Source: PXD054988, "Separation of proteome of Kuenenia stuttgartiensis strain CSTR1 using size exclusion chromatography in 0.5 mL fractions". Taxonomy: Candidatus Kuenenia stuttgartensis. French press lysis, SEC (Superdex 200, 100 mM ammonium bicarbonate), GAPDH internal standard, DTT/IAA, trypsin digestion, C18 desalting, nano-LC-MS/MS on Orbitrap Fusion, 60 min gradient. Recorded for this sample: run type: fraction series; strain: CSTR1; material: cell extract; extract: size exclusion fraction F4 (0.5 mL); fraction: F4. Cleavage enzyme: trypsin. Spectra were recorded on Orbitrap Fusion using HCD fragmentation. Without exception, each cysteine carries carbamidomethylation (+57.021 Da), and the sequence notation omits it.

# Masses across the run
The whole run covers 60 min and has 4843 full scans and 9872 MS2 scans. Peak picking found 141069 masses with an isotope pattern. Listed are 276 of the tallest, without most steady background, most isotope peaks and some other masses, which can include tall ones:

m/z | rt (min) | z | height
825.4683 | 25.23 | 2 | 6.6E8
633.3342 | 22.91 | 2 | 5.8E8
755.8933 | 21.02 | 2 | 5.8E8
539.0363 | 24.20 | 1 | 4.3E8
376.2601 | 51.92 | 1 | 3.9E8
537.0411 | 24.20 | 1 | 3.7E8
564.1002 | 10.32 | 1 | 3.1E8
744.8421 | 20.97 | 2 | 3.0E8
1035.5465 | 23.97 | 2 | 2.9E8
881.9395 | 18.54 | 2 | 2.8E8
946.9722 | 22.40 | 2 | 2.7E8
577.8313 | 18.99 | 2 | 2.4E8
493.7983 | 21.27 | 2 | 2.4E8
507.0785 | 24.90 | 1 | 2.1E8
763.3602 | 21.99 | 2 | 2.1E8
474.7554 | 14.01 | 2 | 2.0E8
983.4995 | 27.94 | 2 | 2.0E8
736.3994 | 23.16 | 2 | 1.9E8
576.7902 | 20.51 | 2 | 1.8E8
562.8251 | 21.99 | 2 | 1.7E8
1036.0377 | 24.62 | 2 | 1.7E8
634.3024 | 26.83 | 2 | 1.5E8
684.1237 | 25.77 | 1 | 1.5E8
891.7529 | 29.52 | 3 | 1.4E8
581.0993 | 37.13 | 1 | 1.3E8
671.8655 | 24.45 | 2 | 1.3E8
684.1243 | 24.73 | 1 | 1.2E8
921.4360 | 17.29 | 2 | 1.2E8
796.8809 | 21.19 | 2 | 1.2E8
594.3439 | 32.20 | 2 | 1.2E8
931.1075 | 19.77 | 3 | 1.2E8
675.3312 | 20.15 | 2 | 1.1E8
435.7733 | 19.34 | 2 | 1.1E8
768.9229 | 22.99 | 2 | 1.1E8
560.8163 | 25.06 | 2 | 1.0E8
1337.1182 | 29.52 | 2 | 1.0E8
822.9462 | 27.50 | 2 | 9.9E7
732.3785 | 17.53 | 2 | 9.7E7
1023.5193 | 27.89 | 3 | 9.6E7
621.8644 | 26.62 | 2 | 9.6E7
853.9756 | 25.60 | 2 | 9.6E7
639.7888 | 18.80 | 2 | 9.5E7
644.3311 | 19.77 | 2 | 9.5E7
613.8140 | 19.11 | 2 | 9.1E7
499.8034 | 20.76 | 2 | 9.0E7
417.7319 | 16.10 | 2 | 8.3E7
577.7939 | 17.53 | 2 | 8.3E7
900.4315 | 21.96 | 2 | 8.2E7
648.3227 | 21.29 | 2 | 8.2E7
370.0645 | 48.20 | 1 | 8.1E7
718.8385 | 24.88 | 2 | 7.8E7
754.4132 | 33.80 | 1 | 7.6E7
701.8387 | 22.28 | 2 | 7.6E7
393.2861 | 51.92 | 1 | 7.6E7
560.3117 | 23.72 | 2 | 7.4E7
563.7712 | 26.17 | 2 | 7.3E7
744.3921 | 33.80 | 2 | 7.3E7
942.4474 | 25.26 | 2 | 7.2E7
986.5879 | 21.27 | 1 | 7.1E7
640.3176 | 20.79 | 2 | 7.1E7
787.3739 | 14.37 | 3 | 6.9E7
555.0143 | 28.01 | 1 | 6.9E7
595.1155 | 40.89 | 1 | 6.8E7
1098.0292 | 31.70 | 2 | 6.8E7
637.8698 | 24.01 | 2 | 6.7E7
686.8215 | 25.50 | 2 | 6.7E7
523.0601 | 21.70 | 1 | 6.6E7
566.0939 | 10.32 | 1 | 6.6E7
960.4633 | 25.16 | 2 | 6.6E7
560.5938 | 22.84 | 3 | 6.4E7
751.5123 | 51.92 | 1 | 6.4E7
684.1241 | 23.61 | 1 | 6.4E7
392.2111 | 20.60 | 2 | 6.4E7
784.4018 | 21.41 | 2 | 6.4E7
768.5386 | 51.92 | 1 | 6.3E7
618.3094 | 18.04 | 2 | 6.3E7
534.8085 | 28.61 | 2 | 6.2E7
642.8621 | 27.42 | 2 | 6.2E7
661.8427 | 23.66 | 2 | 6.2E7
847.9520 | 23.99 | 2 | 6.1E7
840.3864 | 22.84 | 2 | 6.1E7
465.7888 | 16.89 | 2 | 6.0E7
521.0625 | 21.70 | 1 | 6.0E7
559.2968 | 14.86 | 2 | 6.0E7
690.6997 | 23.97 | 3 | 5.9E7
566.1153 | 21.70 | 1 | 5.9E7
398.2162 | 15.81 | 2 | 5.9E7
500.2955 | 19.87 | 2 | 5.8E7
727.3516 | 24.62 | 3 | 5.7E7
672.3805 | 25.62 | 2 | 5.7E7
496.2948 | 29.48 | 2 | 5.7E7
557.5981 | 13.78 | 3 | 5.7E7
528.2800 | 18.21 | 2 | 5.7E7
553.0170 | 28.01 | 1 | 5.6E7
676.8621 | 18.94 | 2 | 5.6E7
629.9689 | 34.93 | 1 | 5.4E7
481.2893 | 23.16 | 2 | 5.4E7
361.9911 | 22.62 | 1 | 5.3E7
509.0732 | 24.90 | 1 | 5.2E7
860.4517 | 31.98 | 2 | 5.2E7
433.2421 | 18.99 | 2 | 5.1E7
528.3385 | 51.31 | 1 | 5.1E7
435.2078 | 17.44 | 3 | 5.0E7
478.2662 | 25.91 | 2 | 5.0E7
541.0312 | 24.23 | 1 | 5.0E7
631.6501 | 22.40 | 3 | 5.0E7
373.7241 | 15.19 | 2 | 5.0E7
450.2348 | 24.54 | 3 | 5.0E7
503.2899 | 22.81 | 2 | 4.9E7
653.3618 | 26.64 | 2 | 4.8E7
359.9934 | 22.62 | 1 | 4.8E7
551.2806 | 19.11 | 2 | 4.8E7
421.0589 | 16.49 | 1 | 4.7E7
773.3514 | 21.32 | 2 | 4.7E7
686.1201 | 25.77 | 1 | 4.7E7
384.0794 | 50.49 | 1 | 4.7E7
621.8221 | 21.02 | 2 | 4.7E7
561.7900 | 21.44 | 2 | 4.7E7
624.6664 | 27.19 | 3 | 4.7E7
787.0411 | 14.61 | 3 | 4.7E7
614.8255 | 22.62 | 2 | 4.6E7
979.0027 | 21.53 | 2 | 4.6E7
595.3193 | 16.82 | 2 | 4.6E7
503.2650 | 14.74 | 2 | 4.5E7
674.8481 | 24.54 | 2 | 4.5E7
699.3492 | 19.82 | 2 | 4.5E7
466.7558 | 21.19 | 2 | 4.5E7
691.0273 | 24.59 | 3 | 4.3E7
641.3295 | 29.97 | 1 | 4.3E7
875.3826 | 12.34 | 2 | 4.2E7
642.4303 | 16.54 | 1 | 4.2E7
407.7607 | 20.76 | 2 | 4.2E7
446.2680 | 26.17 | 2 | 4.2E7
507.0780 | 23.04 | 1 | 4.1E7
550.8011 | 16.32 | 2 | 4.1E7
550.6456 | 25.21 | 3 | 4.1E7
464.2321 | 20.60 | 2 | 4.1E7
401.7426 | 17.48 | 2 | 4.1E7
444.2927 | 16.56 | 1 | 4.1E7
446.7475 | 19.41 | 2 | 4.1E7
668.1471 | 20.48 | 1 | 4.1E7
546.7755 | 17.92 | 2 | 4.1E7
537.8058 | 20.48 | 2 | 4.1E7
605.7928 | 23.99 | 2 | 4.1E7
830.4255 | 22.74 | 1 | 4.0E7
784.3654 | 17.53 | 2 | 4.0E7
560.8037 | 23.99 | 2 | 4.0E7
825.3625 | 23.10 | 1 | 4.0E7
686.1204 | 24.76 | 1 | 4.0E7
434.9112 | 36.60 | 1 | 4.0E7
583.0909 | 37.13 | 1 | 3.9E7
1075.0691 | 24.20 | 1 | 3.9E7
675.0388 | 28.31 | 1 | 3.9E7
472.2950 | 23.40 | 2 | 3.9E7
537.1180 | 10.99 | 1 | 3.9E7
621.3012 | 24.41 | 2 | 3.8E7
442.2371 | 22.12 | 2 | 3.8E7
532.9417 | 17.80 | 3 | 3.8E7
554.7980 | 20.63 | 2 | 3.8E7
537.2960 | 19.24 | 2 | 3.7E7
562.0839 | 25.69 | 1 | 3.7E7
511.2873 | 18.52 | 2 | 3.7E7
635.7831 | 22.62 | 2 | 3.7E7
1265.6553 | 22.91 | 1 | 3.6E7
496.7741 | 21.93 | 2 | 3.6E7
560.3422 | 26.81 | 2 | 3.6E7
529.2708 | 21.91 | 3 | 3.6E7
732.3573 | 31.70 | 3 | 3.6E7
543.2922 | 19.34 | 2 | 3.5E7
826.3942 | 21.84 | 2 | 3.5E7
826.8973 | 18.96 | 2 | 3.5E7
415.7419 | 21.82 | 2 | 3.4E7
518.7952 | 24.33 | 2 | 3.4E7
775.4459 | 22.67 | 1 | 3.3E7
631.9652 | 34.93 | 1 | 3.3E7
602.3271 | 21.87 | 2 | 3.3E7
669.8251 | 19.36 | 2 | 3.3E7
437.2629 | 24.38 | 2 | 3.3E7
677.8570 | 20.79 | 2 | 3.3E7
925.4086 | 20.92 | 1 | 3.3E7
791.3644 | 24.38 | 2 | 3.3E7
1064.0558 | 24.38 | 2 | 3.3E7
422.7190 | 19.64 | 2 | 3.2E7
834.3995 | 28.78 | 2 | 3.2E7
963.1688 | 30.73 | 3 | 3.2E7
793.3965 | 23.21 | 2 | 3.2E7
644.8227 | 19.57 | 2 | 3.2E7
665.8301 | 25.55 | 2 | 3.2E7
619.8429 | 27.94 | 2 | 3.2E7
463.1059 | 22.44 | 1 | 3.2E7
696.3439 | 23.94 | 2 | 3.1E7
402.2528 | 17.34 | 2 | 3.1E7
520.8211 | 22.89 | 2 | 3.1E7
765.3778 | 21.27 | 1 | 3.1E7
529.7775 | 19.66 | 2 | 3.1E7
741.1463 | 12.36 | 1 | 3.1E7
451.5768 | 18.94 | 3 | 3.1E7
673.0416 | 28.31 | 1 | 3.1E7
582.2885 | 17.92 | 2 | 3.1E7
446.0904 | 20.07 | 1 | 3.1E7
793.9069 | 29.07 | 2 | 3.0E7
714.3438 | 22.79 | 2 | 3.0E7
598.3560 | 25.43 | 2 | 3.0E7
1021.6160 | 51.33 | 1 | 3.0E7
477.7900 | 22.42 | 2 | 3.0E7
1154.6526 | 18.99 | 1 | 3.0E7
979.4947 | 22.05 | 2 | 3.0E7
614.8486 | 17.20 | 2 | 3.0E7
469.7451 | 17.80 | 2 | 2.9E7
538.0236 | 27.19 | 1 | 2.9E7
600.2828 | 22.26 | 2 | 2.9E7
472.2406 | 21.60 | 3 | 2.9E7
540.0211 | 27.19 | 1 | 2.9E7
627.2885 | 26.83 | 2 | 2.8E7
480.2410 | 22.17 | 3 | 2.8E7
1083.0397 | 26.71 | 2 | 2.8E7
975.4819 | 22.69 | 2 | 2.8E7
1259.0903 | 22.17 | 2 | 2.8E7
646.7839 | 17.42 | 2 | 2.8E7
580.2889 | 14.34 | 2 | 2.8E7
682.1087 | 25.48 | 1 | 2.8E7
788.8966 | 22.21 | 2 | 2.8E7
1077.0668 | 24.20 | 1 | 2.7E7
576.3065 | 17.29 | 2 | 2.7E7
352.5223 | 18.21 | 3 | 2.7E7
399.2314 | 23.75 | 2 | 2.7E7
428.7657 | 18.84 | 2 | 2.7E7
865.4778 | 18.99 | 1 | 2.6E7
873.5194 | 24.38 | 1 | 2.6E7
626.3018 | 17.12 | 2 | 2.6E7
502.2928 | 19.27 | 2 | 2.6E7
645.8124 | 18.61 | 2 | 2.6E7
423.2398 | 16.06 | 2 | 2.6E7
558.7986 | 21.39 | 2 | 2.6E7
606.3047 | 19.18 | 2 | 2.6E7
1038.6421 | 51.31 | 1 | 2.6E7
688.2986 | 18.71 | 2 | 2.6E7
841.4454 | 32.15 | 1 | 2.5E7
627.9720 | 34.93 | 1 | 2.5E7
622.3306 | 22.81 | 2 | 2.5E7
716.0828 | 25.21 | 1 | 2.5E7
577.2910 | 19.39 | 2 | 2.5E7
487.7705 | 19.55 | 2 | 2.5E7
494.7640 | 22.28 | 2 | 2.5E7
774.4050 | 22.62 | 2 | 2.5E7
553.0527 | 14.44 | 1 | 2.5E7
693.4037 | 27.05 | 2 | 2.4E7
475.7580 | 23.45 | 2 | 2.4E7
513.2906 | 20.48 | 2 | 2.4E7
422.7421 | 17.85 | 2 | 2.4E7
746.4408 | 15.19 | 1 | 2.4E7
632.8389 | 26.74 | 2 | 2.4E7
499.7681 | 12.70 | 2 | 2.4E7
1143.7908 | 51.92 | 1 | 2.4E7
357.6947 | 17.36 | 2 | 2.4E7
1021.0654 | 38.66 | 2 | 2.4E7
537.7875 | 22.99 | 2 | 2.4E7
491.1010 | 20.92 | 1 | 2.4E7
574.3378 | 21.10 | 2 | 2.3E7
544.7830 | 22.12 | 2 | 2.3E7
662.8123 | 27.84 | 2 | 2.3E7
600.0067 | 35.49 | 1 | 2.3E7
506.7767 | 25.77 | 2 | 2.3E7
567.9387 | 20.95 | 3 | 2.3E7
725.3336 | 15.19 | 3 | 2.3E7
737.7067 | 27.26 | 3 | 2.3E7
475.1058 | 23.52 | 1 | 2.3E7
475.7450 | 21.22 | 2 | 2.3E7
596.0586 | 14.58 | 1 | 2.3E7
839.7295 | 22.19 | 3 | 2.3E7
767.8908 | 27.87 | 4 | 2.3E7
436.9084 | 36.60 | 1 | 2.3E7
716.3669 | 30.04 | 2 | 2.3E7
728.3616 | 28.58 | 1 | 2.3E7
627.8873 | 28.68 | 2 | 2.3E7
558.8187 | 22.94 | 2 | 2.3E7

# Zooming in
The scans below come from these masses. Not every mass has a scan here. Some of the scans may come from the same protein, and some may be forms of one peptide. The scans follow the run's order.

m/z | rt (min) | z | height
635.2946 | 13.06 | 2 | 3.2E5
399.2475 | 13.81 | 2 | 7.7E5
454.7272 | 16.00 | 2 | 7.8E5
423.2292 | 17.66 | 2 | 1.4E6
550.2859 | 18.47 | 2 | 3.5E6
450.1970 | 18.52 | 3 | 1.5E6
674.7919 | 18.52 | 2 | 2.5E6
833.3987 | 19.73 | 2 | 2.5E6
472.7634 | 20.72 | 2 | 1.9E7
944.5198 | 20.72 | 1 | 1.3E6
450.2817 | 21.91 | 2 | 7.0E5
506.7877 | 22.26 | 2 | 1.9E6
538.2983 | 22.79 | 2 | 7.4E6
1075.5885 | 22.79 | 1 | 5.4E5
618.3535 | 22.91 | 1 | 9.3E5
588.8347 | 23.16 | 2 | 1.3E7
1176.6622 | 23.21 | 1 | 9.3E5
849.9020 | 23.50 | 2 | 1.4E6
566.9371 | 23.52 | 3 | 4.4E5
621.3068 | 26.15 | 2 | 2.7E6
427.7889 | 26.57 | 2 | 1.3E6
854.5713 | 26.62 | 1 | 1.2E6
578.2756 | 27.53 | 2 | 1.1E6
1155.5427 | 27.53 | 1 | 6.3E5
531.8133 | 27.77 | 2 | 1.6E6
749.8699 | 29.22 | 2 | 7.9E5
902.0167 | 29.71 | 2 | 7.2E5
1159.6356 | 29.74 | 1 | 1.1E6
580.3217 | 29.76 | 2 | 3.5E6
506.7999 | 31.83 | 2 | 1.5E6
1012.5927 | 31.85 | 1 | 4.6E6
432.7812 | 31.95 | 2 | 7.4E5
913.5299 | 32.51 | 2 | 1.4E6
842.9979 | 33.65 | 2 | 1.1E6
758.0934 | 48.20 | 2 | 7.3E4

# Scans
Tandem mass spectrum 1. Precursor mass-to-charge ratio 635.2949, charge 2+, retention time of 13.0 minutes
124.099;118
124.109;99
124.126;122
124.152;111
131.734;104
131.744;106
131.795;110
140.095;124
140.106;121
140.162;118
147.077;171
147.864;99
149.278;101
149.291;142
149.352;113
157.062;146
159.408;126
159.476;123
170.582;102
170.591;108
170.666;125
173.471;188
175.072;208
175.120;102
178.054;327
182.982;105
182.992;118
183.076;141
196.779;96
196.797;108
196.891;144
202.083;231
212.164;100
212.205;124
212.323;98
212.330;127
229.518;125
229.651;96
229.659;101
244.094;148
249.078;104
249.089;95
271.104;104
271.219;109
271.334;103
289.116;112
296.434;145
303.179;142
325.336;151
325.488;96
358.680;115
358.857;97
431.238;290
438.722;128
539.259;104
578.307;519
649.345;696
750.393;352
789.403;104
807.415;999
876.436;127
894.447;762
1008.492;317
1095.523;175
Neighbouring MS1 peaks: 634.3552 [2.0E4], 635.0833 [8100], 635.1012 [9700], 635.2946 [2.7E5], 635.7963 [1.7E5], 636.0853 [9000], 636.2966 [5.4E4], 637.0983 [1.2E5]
Assignments: 807.415 y7, 894.447 y8, 649.345 y5, 578.307 y4, 750.393 y6, 1008.492 y9, 431.238 y3, 202.083 internal SN, 175.072 b2, 1095.523 y10, 147.077 a2, 244.094 b3-H2O, 157.062 b2-H2O, 303.179 y2, 438.722 y8-H2O++, 876.436 y8-H2O, 289.116 internal SSN, 539.259 y10-H2O++, 271.104 internal SSN-H2O, 789.403 y7-H2O, 175.120 y1
Rank 1: SSSNSGTAFQQR 99%

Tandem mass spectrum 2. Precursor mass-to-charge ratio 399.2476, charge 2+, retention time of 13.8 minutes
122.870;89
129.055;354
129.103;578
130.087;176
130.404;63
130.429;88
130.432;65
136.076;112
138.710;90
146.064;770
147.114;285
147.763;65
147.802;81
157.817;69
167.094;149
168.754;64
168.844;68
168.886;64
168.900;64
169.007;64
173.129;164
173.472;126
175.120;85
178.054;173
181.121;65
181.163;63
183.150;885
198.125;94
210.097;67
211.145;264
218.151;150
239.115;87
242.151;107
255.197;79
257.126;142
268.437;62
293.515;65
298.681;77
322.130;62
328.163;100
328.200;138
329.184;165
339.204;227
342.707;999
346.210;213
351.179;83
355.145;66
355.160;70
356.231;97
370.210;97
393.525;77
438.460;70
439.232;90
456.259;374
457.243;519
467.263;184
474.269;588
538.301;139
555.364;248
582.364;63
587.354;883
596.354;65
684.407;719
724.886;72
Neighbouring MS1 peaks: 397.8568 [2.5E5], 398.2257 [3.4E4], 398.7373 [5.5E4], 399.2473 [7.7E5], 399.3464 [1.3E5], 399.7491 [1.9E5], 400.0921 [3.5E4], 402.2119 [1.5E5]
Assignments: 342.707 y6++, 183.150 a2, 587.354 y5, 684.407 y6, 474.269 y4, 129.103 y1-H2O, 457.243 y4-NH3, 456.259 y4-H2O, 147.114 y1, 211.145 b2, 339.204 internal PIQ, 346.210 y3, 467.263 internal PIQQ, 130.087 y1-NH3, 329.184 y3-NH3, 218.151 y2, 257.126 internal QQ, 538.301 internal PIQQA, 328.200 y3-H2O, 242.151 internal IQ, 328.163 internal QQA, 370.210 internal IQQ
Rank 1: IPIQQAK 98%

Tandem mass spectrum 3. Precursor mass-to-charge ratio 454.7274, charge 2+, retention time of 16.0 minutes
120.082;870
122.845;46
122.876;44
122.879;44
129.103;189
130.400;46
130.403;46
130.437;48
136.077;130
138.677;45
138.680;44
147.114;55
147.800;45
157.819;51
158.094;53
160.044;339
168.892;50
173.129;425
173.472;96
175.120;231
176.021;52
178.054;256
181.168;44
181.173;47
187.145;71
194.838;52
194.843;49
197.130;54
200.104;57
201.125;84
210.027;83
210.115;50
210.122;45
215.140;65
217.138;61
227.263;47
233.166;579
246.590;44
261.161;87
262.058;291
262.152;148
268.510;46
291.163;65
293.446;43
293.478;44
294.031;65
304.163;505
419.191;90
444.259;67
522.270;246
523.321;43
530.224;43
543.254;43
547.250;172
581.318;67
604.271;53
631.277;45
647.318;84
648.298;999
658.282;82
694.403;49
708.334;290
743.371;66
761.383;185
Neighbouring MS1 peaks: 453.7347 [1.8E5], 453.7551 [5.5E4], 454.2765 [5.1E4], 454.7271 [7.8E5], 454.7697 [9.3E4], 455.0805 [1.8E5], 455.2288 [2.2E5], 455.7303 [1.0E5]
Assignments: 648.298 y5, 120.082 imm. F, 233.166 a2, 304.163 y2, 175.120 y1, 761.383 y6, 547.250 y4, 419.191 y3, 261.161 b2, 187.145 internal LT-CO, 743.371 y6-H2O, 215.140 internal LT, 197.130 internal LT-H2O, 158.094 y1-NH3, 631.277 y5-NH3, 530.224 y4-NH3
Rank 1: FLTQDER 95%

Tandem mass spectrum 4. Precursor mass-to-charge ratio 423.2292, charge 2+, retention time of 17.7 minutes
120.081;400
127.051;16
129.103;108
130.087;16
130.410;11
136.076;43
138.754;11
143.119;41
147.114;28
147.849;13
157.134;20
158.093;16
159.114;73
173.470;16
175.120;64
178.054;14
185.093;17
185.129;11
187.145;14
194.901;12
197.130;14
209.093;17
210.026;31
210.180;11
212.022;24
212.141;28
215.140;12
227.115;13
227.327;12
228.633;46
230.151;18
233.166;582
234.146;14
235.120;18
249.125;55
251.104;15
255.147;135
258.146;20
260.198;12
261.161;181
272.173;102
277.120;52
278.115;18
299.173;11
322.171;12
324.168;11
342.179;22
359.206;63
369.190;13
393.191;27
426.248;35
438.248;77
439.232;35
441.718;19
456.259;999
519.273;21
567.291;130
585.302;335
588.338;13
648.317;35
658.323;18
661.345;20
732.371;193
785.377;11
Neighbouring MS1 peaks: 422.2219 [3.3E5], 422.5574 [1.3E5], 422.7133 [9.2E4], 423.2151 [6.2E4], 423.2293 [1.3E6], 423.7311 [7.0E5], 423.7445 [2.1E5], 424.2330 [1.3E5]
Assignments: 456.259 y4, 233.166 a2, 120.081 imm. F, 585.302 y5, 732.371 y6, 261.161 b2, 255.147 y2-NH3, 567.291 y5-H2O, 272.173 y2, 438.248 y4-H2O, 175.120 y1, 359.206 y3, 249.125 internal FE-CO, 277.120 internal FE, 228.633 y4++, 439.232 y4-NH3, 342.179 y3-NH3, 185.093 internal PS, 158.093 y1-NH3
Rank 1: LFEPSPR 99%

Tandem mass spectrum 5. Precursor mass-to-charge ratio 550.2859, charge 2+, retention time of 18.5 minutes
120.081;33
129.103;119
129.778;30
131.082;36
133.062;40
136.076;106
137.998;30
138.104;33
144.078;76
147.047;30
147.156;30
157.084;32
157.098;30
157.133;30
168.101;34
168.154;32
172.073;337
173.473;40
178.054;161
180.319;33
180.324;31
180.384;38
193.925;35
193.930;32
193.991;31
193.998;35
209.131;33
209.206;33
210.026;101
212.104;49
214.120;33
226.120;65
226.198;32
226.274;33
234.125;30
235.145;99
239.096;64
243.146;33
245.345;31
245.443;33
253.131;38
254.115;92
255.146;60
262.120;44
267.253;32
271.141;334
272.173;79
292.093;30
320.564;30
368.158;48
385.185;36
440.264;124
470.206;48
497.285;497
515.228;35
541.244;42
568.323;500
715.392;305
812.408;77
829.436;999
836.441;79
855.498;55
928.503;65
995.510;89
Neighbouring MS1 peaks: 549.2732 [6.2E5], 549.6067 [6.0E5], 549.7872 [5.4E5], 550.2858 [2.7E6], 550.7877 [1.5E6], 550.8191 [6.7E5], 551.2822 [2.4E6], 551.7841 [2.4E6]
Assignments: 829.436 y8, 568.323 y6, 497.285 y5, 172.073 b2, 271.141 b3, 715.392 y7, 440.264 y4, 129.103 internal GV-CO, 254.115 b3-NH3, 272.173 y2, 812.408 y8-NH3, 144.078 a2, 226.120 internal AGP, 928.503 y9, 255.146 y2-NH3, 368.158 b4-NH3, 262.120 internal NF, 253.131 b3-H2O, 385.185 b4, 515.228 b5-NH3, 243.146 a3, 120.081 imm. F, 214.120 internal VN, 234.125 internal NF-CO, 157.098 internal GV
Rank 1: NGVNFAGPAPR 99%

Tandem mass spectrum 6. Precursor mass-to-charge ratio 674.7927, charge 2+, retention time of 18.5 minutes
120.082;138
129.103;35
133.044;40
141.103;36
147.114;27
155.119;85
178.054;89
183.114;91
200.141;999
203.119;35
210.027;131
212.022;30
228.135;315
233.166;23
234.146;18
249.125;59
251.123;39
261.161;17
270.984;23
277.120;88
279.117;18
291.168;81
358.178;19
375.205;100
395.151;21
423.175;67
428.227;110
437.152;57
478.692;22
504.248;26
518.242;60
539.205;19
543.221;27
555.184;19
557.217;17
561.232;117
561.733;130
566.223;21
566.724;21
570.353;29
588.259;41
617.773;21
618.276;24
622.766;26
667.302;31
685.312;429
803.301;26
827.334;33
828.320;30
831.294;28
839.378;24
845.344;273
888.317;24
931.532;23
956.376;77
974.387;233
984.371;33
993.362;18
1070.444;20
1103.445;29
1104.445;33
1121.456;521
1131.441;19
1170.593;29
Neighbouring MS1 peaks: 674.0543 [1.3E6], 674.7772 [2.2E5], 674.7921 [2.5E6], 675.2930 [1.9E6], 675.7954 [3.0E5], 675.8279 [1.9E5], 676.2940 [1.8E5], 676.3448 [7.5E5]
Assignments: 200.141 a2, 1121.456 y9, 685.312 y6, 228.135 b2, 845.344 y7, 974.387 y8, 120.082 imm. F, 561.733 y9++ isotope, 561.232 y9++, 428.227 y4, 375.205 b3, 277.120 internal FE, 291.168 y3, 956.376 y8-H2O, 423.175 y7++, 249.125 internal FE-CO, 437.152 internal FEC, 588.259 y5, 133.044 imm. C(cam), 129.103 y1-H2O, 1104.445 y9-H2O isotope, 827.334 y7-H2O, 667.302 y6-H2O, 828.320 y7-NH3, 1103.445 y9-H2O, 147.114 y1, 504.248 b4, 618.276 y10++ isotope, 233.166 internal IF-CO, 478.692 y8-H2O++, 395.151 internal PCH, 617.773 y10++, 539.205 internal PCHGS, 555.184 internal CPCH, 358.178 b3-NH3, 234.146 y2, 261.161 internal IF
Rank 1: NIFECPCHGSK 99%

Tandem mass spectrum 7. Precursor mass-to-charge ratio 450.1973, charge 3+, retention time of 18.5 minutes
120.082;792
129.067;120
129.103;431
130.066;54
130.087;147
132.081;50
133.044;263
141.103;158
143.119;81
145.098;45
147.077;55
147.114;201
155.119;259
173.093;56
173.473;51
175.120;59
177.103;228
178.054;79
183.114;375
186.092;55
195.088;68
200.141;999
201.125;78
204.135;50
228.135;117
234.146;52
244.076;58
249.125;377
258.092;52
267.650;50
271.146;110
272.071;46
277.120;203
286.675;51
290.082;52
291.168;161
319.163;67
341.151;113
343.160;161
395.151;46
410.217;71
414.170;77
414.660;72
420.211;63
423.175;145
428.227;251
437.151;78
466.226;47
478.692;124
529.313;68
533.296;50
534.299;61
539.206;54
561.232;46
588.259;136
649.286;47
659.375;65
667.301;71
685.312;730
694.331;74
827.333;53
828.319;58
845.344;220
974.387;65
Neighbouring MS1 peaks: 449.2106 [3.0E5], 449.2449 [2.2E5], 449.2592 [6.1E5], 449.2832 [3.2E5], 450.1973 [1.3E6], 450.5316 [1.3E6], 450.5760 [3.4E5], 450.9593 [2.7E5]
Same neutral mass as scan 6, in a different charge state and at about the same time. Shared peaks include scan 6's y3, y4, y5, y6, y7, y7++, y8 and y9++.
Assignments: 200.141 a2, 120.082 imm. F, 685.312 y6, 129.103 y1-H2O, 249.125 internal FE-CO, 133.044 imm. C(cam), 428.227 y4, 845.344 y7, 277.120 internal FE, 147.114 y1, 291.168 y3, 343.160 y6++, 130.087 y1-NH3, 423.175 y7++, 588.259 y5, 478.692 y8-H2O++, 228.135 b2, 437.151 internal FEC, 414.170 y7-H2O++, 414.660 y7-NH3++, 410.217 y4-H2O, 667.301 y6-H2O, 195.088 internal HG, 974.387 y8, 828.319 y7-NH3, 539.206 internal PCHGS, 827.333 y7-H2O, 258.092 internal CP, 290.082 internal EC, 234.146 y2, 272.071 internal EC-H2O, 395.151 internal PCH, 561.232 y9++
Rank 1: NIFECPCHGSK 99%

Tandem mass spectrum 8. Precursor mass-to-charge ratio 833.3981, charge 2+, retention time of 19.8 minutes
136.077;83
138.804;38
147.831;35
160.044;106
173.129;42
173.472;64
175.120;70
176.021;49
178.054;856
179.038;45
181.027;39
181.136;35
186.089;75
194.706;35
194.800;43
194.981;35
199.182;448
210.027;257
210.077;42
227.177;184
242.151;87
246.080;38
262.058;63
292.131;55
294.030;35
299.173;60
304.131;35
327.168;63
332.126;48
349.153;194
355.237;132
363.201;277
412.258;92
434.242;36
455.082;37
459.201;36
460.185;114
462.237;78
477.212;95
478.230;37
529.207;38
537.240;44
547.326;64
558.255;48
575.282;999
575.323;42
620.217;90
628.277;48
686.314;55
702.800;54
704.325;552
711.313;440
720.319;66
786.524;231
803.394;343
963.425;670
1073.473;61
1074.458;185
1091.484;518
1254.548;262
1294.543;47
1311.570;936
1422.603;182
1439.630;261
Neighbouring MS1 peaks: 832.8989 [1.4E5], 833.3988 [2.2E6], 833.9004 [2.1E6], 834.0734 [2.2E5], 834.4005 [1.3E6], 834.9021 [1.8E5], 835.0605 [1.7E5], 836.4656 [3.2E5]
Assignments: 575.282 y5, 1311.570 y11, 963.425 y8, 704.325 y6, 1091.484 y9, 199.182 a2, 711.313 y12-H2O++, 803.394 y7, 363.201 y3, 1254.548 y10, 1439.630 y12, 349.153 internal QGY, 1074.458 y9-NH3, 227.177 b2, 1422.603 y12-NH3, 355.237 b3, 477.212 internal QGYQ, 412.258 b4, 242.151 internal IQ, 136.077 imm. Y, 462.237 internal IQGY, 186.089 internal QG, 175.120 y1, 720.319 y12++, 547.326 a5, 1073.473 y9-H2O, 299.173 internal IQG, 292.131 internal YQ, 686.314 y6-H2O, 558.255 y5-NH3, 1294.543 y11-NH3, 537.240 y9-H2O++, 575.323 b5, 478.230 y4
Rank 1: IIQGYQCVEPDSTR 99%

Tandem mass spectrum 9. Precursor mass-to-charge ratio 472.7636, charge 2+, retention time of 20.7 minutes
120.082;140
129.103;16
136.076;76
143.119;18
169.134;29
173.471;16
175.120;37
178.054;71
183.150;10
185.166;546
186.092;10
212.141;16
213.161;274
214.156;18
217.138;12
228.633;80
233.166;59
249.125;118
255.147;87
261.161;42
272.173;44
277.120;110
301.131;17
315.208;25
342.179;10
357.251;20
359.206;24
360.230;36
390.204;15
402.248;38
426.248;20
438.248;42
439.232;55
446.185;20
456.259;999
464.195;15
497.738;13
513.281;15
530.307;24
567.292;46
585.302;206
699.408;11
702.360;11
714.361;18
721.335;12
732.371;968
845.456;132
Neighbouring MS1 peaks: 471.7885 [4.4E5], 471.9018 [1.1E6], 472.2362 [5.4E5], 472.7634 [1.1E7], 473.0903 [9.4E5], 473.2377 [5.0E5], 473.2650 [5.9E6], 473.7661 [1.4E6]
Compared with scan 4, the neutral mass is about 99.07 Da heavier. The peaks in common include that scan's y1, y2, y3, y4, y4++, y5 and y6. Shifted by that mass: that scan's b2 to 360.230 (b3 here).
Assignments: 456.259 y4, 732.371 y6, 185.166 a2, 213.161 b2, 585.302 y5, 120.082 imm. F, 845.456 y7, 249.125 internal FE-CO, 277.120 internal FE, 255.147 y2-NH3, 228.633 y4++, 233.166 internal LF-CO, 439.232 y4-NH3, 567.292 y5-H2O, 272.173 y2, 261.161 internal LF, 438.248 y4-H2O, 175.120 y1, 360.230 b3, 359.206 y3, 714.361 y6-H2O, 390.204 internal LFE, 342.179 y3-NH3
Rank 1: VLFEPSPR 99%

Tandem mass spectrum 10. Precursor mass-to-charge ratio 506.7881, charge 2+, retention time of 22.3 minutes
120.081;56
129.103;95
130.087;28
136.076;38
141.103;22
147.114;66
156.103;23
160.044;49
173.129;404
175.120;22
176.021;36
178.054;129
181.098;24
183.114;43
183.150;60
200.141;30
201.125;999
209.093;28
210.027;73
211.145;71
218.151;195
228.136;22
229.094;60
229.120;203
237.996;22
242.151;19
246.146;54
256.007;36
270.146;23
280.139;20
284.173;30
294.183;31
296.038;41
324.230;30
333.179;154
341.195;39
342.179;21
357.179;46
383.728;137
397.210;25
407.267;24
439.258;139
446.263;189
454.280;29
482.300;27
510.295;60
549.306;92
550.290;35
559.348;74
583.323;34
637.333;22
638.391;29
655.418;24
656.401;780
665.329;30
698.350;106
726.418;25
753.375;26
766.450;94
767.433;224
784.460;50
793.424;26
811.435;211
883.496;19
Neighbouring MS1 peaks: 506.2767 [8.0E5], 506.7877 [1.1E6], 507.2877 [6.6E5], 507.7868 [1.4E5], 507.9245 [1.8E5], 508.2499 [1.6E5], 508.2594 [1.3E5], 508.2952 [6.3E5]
Assignments: 201.125 a2, 656.401 y6, 767.433 y7-NH3, 229.120 b2, 218.151 y2, 446.263 y4, 333.179 y3, 439.258 internal PILD, 383.728 y7-H2O++, 129.103 y1-H2O, 766.450 y7-H2O, 549.306 b5-H2O, 559.348 y5, 211.145 internal PI, 147.114 y1, 510.295 internal PILDA, 183.150 internal PI-CO, 784.460 y7, 357.179 b3, 550.290 b5-NH3, 200.141 y2-H2O, 324.230 internal PIL, 638.391 y6-H2O, 130.087 y1-NH3, 242.151 internal IQ
Rank 1: DIQPILDAK 99%

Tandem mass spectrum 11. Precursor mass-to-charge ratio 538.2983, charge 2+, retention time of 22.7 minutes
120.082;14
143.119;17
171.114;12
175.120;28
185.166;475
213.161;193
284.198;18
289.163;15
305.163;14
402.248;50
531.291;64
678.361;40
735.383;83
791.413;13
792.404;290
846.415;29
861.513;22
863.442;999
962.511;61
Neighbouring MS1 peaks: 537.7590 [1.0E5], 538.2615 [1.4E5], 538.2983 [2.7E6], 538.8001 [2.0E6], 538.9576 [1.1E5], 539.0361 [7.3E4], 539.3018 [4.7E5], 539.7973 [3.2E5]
Assignments: 863.442 y8, 185.166 a2, 792.404 y7, 213.161 b2, 735.383 y6, 531.291 y4, 962.511 y9, 402.248 y3, 678.361 y5, 846.415 y8-NH3, 175.120 y1, 284.198 b3, 143.119 internal VA-CO, 289.163 y2, 120.082 imm. F, 171.114 internal VA
Rank 1: LVAGGFELNR 99%

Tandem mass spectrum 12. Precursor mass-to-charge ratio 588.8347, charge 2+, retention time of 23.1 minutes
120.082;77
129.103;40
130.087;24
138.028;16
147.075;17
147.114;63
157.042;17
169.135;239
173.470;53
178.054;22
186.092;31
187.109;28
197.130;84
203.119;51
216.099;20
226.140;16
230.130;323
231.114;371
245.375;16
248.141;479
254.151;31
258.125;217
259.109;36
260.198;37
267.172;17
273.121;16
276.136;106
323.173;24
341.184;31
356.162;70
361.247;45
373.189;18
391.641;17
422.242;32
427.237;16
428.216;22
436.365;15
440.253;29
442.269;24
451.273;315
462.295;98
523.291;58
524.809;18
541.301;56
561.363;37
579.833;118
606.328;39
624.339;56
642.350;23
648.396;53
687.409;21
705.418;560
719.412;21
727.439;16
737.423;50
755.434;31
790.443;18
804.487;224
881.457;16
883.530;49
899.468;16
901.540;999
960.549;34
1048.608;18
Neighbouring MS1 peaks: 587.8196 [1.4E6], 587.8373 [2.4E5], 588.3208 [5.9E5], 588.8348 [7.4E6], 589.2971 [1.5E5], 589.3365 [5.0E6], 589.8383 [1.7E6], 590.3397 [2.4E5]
Assignments: 901.540 y9, 705.418 y7, 248.141 a2, 451.273 y9++, 169.135 internal PV-CO, 804.487 y8, 258.125 b2-H2O, 579.833 precursor-H2O++, 276.136 b2, 462.295 y4, 197.130 internal PV, 120.082 imm. F, 356.162 b3-NH3, 147.114 y1, 541.301 internal PVGSVT, 648.396 y6, 883.530 y9-H2O, 361.247 y3, 129.103 y1-H2O, 260.198 y2, 561.363 y5, 259.109 b2-NH3, 254.151 internal PVG, 341.184 internal PVGS, 440.253 internal PVGSV, 187.109 internal SV, 442.269 y9-H2O++, 130.087 y1-NH3, 687.409 y7-H2O, 524.809 y10++, 373.189 b3, 1048.608 y10, 899.468 b9-H2O
Rank 1: QFPVGSVTTLK 99%

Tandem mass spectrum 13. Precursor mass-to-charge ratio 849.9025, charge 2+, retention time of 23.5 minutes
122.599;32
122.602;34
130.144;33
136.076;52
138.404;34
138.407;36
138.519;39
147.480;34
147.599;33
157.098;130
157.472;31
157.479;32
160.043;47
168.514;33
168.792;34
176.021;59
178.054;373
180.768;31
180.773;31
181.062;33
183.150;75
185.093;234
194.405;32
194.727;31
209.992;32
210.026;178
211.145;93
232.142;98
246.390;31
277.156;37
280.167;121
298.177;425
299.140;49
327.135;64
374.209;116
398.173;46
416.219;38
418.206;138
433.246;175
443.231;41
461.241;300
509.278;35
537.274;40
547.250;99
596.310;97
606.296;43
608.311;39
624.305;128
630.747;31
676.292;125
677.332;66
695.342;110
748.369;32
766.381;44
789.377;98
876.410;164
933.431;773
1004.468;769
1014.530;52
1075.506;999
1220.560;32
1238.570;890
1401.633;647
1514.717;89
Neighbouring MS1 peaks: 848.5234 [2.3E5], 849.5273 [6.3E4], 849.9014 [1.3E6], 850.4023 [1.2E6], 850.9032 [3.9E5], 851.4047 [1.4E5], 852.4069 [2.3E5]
Assignments: 1075.506 y11, 1238.570 y12, 933.431 y9, 1004.468 y10, 1401.633 y13, 298.177 b3, 461.241 b4, 185.093 b2, 433.246 a4, 876.410 y8, 418.206 y4, 157.098 a2, 624.305 b5, 676.292 y6, 280.167 b3-H2O, 374.209 internal PIY, 695.342 b6, 547.250 y5, 789.377 y7, 232.142 y2, 596.310 a5, 211.145 internal PI, 1514.717 y14, 183.150 internal PI-CO, 677.332 b6-H2O, 327.135 internal YY, 136.076 imm. Y, 299.140 internal YY-CO, 398.173 internal YYA, 766.381 b7, 606.296 b5-H2O, 443.231 b4-H2O, 537.274 internal PIYY, 608.311 internal PIYYA, 277.156 internal IY, 748.369 b7-H2O, 1220.560 y12-H2O
Rank 1: SPIYYAAGSIEEGEGR 99%

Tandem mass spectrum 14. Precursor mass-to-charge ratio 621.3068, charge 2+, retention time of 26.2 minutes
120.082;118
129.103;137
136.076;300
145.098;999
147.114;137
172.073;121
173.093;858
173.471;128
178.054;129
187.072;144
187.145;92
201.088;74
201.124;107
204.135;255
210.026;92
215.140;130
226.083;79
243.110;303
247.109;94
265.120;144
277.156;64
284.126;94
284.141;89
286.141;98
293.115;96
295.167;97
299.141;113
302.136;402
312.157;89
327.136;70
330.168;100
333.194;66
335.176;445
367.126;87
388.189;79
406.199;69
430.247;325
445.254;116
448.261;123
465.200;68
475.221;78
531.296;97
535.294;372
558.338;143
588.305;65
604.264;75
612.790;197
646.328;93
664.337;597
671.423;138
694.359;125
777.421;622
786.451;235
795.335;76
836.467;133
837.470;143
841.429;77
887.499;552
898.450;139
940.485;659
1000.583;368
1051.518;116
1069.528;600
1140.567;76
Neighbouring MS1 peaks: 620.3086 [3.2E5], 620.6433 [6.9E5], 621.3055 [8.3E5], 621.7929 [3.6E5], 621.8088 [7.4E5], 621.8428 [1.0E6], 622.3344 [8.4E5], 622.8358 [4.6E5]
Assignments: 145.098 a2, 173.093 b2, 940.485 y8, 777.421 y7, 1069.528 y9, 664.337 y6, 335.176 y3, 302.136 b3, 535.294 y5, 430.247 y4-H2O, 136.076 imm. Y, 204.135 y2, 265.120 internal EY-CO, 129.103 y1-H2O, 147.114 y1, 448.261 y4, 1051.518 y9-H2O, 201.124 internal SI, 330.168 internal LES, 293.115 internal EY, 284.126 b3-H2O, 646.328 y6-H2O, 312.157 internal LES-H2O, 388.189 internal EYL-H2O, 1140.567 y10, 201.088 internal AE, 406.199 internal EYL, 465.200 b4, 277.156 internal YL
Rank 1: TAEYLESIMGK 99%
Further peaks fit a co-eluting peptide: NGALTDIIAAGAR (2+), giving 172.073 b2, 243.110 b3, 445.254 y5, 558.338 y6, 671.423 y7, 786.451 y8, 887.499 y9, 1000.583 y10

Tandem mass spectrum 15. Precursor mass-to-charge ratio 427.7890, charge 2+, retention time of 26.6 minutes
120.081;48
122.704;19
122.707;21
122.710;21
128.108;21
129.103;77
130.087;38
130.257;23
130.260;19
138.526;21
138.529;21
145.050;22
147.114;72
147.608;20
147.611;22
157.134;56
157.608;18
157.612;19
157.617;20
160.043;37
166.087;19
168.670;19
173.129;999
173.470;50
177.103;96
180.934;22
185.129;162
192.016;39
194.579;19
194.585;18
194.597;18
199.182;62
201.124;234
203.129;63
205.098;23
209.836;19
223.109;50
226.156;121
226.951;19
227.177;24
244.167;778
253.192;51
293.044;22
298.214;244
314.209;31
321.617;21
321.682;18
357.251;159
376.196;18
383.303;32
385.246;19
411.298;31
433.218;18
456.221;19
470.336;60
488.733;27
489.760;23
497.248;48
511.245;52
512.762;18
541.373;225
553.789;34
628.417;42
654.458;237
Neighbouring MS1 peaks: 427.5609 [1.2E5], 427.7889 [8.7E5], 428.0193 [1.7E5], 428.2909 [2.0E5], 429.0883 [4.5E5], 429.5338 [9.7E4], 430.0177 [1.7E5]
Assignments: 173.129 a2, 244.167 y2, 298.214 internal LIA, 654.458 y6, 201.124 b2, 541.373 y5, 185.129 internal IA, 357.251 y3, 226.156 y2-H2O, 129.103 y1-H2O, 147.114 y1, 199.182 internal LI-CO, 470.336 y4, 157.134 internal IA-CO, 130.087 y1-NH3, 411.298 internal LIAI, 314.209 b3, 227.177 internal LI, 385.246 b4
Rank 1: SLIAILPK 99%

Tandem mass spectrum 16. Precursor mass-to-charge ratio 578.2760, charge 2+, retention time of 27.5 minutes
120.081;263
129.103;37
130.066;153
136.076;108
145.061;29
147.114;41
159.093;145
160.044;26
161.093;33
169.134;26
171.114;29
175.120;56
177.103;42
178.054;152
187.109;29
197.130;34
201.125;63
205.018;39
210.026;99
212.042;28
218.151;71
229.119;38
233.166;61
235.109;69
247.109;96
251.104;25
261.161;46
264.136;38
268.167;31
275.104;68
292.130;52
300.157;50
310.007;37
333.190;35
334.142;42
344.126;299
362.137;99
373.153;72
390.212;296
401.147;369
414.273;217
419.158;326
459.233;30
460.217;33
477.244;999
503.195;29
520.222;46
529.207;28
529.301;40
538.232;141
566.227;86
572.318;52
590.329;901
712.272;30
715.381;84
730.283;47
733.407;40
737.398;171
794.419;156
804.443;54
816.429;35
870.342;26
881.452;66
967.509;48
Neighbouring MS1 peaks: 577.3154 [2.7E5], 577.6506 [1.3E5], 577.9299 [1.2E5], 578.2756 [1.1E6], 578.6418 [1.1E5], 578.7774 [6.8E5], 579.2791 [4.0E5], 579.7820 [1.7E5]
Assignments: 477.244 y5, 590.329 y6, 401.147 b4-H2O, 419.158 b4, 344.126 b3-H2O, 390.212 y4, 120.081 imm. F, 737.398 y7, 794.419 y8, 538.232 a5, 136.076 imm. Y, 362.137 b3, 247.109 a2, 566.227 b5, 275.104 b2, 881.452 y9, 201.125 internal LS, 233.166 internal FL-CO, 175.120 y1, 292.130 internal SGF, 572.318 y6-H2O, 261.161 internal FL, 334.142 a3, 333.190 y3, 460.217 y5-NH3, 459.233 y5-H2O, 145.061 internal SG, 251.104 internal YS
Rank 1: (pyro)-QYSGFLSGGTR 99%

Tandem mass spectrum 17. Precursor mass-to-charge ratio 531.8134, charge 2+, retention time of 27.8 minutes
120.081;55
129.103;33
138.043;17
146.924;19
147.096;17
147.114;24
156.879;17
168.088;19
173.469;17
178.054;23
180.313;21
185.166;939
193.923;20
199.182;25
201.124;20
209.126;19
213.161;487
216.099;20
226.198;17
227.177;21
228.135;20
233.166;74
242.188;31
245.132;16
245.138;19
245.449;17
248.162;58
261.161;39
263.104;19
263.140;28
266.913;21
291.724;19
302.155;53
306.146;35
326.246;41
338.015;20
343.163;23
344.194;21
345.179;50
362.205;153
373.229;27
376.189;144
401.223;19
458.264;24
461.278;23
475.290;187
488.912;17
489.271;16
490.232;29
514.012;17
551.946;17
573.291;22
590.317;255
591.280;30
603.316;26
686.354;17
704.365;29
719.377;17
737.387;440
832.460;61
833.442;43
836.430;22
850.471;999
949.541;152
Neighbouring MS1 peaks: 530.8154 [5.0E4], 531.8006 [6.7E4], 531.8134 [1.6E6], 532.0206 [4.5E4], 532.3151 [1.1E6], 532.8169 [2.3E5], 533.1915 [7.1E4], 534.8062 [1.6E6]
Assignments: 850.471 y7, 185.166 a2, 213.161 b2, 737.387 y6, 590.317 y5, 475.290 y4, 362.205 y3, 949.541 y8, 376.189 internal LFD, 233.166 internal LF-CO, 832.460 y7-H2O, 248.162 y2, 120.081 imm. F, 345.179 y3-NH3, 833.442 y7-NH3, 326.246 b3, 261.161 internal LF, 129.103 y1-H2O, 490.232 internal FDLN, 147.114 y1, 458.264 y4-NH3, 343.163 internal DLN, 573.291 y5-NH3, 344.194 y3-H2O, 216.099 internal NT, 228.135 internal LN, 263.104 internal FD, 719.377 y6-H2O, 489.271 internal LFDL
Rank 1: IVLFDLNTK 99%

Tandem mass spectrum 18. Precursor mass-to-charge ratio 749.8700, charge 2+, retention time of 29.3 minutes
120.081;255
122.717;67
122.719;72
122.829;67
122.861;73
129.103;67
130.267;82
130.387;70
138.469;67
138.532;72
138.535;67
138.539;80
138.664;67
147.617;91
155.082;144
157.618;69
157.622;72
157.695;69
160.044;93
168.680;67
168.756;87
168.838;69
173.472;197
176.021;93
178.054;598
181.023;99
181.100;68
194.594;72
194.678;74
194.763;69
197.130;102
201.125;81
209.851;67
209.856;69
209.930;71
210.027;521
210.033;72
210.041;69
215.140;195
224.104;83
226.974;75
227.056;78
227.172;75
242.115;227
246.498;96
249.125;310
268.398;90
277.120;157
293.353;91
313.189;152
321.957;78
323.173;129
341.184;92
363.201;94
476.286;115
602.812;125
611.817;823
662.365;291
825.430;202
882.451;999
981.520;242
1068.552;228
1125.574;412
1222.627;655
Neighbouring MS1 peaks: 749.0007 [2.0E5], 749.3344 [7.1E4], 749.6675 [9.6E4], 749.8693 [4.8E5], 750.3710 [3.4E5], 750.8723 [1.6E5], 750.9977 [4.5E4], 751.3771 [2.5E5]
Assignments: 882.451 y7, 611.817 y11++, 1222.627 y11, 1125.574 y10, 249.125 a2, 662.365 y5, 120.081 imm. F, 981.520 y8, 1068.552 y9, 242.115 internal PGS, 825.430 y6, 215.140 internal IT, 277.120 b2, 155.082 internal PG, 602.812 y11-H2O++, 476.286 y4, 197.130 internal IT-H2O, 363.201 y3, 341.184 internal PGSV, 224.104 internal PGS-H2O
Rank 1: FEPGSVGYWITSR 99%

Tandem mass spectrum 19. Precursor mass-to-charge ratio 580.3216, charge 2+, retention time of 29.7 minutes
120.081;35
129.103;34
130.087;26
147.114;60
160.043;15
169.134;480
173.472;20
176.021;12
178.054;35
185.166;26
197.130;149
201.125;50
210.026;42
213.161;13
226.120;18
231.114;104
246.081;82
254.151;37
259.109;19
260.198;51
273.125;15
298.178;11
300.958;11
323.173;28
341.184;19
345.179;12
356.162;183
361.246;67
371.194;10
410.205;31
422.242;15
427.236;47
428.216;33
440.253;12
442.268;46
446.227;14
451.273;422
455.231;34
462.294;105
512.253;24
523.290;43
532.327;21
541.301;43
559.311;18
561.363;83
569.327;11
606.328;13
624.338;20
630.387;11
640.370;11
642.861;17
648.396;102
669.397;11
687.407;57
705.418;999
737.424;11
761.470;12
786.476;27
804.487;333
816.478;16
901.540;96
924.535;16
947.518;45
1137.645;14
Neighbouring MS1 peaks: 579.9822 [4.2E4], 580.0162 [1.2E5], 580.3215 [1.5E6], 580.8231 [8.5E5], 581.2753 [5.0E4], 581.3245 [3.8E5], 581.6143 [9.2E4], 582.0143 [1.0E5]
Against scan 12, the neutral mass is about 17.03 Da lighter. The peaks in common include scan 12's y3, y4, y5, y6, y7, y8, y9 and y9++. Moved by the same mass: that scan's b2 to 259.109, b3 to 356.162.
Assignments: 705.418 y7, 169.134 internal PV-CO, 451.273 y9++, 804.487 y8, 356.162 b3, 197.130 internal PV, 462.294 y4, 231.114 a2, 648.396 y6, 901.540 y9, 561.363 y5, 361.246 y3, 147.114 y1, 687.407 y7-H2O, 260.198 y2, 201.125 internal VT, 427.236 a4, 442.268 y9-H2O++, 541.301 internal PVGSVT, 254.151 internal PVG, 120.081 imm. F, 129.103 y1-H2O, 455.231 b4, 786.476 y8-H2O, 130.087 y1-NH3, 512.253 b5, 259.109 b2, 341.184 internal PVGS, 345.179 internal GSVT, 440.253 internal PVGSV, 630.387 y6-H2O
Rank 1: (pyro)-QFPVGSVTTLK 99%

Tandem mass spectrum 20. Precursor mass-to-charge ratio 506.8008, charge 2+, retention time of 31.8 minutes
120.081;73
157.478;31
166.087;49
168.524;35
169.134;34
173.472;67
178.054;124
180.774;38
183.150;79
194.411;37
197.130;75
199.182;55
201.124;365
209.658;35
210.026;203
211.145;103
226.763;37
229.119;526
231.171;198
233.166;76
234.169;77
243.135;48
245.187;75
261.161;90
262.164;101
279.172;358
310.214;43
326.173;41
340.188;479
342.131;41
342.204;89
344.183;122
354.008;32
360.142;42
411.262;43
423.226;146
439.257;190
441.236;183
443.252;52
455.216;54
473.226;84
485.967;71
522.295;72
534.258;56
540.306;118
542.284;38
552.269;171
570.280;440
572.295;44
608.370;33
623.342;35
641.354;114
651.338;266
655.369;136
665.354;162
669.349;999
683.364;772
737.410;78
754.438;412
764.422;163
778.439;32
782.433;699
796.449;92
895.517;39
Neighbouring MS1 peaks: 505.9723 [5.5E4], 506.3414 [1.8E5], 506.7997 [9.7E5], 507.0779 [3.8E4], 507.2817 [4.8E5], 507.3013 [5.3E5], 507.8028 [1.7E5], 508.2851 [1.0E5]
Assignments: 669.349 b6, 683.364 internal PLETEL, 782.433 b7, 340.188 internal PLE, 570.280 internal PLETE, 754.438 a7, 651.338 b6-H2O, 231.171 y2, 439.257 b4, 441.236 internal PLET, 764.422 b7-H2O, 344.183 internal LET, 540.306 b5, 641.354 a6, 473.226 internal LETE, 197.130 b2, 522.295 b5-H2O, 310.214 b3, 411.262 a4, 360.142 internal ETE, 326.173 internal LET-H2O, 342.131 internal ETE-H2O, 895.517 b8, 169.134 a2
Rank 1: VPLETELIV 99%

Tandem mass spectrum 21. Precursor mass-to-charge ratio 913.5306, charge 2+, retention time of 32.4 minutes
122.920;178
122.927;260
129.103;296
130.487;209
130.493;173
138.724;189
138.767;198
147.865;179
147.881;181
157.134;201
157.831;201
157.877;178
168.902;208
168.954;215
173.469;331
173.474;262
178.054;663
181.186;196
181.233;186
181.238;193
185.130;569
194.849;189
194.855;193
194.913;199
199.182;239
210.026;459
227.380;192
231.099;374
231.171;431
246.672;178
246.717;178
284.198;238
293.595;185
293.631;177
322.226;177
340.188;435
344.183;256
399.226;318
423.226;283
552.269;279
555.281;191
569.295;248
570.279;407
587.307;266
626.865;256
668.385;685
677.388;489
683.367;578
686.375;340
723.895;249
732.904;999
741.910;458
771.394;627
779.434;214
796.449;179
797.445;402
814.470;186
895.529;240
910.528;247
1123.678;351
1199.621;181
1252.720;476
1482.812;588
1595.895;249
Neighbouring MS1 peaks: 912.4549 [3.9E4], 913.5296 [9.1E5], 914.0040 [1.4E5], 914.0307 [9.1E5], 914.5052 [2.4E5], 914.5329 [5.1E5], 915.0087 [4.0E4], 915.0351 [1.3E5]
Relative to scan 20, the neutral mass is about 813.46 Da heavier. Shared peaks include that scan's y2. Moved by the same mass: that scan's b3 to 1123.678 (b11 here), b4 to 1252.720 (b12 here), b6 to 1482.812 (b14 here), b7 to 1595.895 (b15 here).
Assignments: 732.904 b14-H2O++, 668.385 b13-H2O++, 1482.812 b14, 683.367 internal PLETEL, 185.130 b2, 677.388 b13++, 1252.720 b12, 741.910 b14++, 340.188 internal PLE, 231.171 y2, 570.279 internal PLETE, 797.445 b8-NH3, 231.099 internal ET, 1123.678 b11, 686.375 b7, 399.226 b4, 587.307 b6, 344.183 internal LET, 626.865 b12++, 1595.895 b15, 569.295 b6-H2O, 895.529 b9-H2O, 284.198 b3, 157.134 a2, 814.470 b8
Rank 1: LAVDTSVKVPLETELIV 99%

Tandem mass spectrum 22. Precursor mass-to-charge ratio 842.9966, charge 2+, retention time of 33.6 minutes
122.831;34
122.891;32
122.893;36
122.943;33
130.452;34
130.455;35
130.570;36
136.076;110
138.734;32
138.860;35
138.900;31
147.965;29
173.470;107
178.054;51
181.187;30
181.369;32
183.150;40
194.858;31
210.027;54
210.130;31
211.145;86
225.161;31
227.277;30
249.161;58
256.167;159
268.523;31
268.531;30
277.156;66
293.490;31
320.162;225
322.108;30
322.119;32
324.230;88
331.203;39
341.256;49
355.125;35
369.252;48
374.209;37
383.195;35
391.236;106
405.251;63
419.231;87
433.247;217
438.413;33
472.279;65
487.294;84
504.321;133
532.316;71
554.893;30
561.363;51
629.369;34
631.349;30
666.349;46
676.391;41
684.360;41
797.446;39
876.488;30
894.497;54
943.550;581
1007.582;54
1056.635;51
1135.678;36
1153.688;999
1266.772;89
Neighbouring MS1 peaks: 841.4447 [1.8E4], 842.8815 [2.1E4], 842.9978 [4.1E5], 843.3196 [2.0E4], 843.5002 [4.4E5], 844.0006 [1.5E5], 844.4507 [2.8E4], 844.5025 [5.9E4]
Assignments: 1153.688 y11, 943.550 y9, 320.162 internal GVY, 433.247 internal GVYL, 256.167 b3, 504.321 a5, 136.076 imm. Y, 391.236 a4, 1266.772 y12, 324.230 internal LPI, 419.231 b4, 211.145 internal LP, 487.294 internal YLPI, 532.316 b5, 277.156 internal YL, 472.279 y9++, 249.161 internal YL-CO, 561.363 y5, 1056.635 y10, 341.256 y3-H2O, 676.391 y6, 183.150 internal LP-CO, 374.209 internal YLP, 1135.678 y11-H2O, 383.195 internal PGID, 629.369 b6
Rank 1: VGVYLPIPGIDTTVLK 90%

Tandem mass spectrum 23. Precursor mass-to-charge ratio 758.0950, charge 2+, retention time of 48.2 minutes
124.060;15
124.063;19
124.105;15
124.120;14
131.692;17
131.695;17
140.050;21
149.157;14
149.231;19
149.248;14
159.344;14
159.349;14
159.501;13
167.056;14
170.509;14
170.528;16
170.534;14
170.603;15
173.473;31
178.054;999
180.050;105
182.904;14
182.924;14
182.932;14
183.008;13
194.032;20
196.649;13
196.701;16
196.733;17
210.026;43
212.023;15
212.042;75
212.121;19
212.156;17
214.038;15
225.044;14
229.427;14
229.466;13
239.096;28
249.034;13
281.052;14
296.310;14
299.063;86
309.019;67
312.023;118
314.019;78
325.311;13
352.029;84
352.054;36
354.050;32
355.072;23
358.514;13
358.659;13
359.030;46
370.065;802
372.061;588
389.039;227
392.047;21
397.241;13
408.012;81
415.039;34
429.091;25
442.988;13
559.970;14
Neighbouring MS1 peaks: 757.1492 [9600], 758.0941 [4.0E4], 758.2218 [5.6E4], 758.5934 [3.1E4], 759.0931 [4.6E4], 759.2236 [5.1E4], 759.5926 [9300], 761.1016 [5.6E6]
Assignments: none made
Rank 1: unknown

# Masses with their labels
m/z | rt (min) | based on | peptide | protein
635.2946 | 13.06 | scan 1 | SSSNSGTAFQQR | kuste2861
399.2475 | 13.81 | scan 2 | IPIQQAK | secY
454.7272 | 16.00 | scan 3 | FLTQDER | kuste2861
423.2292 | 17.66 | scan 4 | LFEPSPR | qcrB
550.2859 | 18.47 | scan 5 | NGVNFAGPAPR | qcrB
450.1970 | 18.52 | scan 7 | NIFECPCHGSK | qcrB
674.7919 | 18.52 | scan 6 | NIFECPCHGSK | qcrB
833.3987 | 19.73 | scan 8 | IIQGYQCVEPDSTR | kuste2861
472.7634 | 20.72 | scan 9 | VLFEPSPR | qcrB
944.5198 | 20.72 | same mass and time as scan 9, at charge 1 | VLFEPSPR | qcrB
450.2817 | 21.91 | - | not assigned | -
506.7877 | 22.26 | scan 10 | DIQPILDAK | kuste2861
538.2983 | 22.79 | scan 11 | LVAGGFELNR | secY
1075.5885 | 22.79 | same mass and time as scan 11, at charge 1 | LVAGGFELNR | secY
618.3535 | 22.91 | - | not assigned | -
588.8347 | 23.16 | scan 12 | QFPVGSVTTLK | qcrB
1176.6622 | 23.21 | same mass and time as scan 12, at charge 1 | QFPVGSVTTLK | qcrB
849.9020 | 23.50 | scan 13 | SPIYYAAGSIEEGEGR | kuste2861
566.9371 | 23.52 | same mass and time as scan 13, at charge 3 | SPIYYAAGSIEEGEGR | kuste2861
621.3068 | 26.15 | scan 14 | TAEYLESIMGK | secY
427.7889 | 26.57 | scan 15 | SLIAILPK | secY
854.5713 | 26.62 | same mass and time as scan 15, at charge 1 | SLIAILPK | secY
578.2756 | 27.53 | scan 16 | (pyro)-QYSGFLSGGTR | secY
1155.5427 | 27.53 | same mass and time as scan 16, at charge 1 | (pyro)-QYSGFLSGGTR | secY
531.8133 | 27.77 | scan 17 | IVLFDLNTK | kuste2861
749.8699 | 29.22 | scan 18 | FEPGSVGYWITSR | secY
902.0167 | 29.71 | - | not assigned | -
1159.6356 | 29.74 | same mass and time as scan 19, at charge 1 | (pyro)-QFPVGSVTTLK | qcrB
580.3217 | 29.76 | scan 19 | (pyro)-QFPVGSVTTLK | qcrB
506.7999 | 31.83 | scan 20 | VPLETELIV | qcrB
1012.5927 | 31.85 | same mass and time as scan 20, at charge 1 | VPLETELIV | qcrB
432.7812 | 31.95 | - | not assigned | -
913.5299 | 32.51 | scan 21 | LAVDTSVKVPLETELIV | qcrB
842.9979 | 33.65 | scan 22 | VGVYLPIPGIDTTVLK | secY
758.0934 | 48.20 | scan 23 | not assigned | -

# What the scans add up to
- Scans 1, 3, 8, 10, 13 and 17: 6 peptides of Hydrazine synthase subunit alpha (kuste2861, Q1Q0T2, Kuenenia stuttgartiensis). These scans cover residues 86-94, 154-169, 491-504, 519-530, 676-684 and 775-781 of its 809 residues.
- Scans 2, 11, 14, 15, 16, 18 and 22: 7 peptides of Protein translocase subunit SecY (secY, Q1Q157, Kuenenia stuttgartiensis). These scans cover residues 30-45, 252-258, 306-318, 374-384, 394-411 and 444-454 of its 460 residues.
- Scans 4, 5, 6, 7, 9, 12, 19, 20 and 21: 7 peptides of Similar to the Rieske Protein II of bc1 complex (qcrB, Q1Q5P2, Kuenenia stuttgartiensis). These scans cover residues 59-66, 74-84, 118-128, 132-142 and 157-173 of its 173 residues.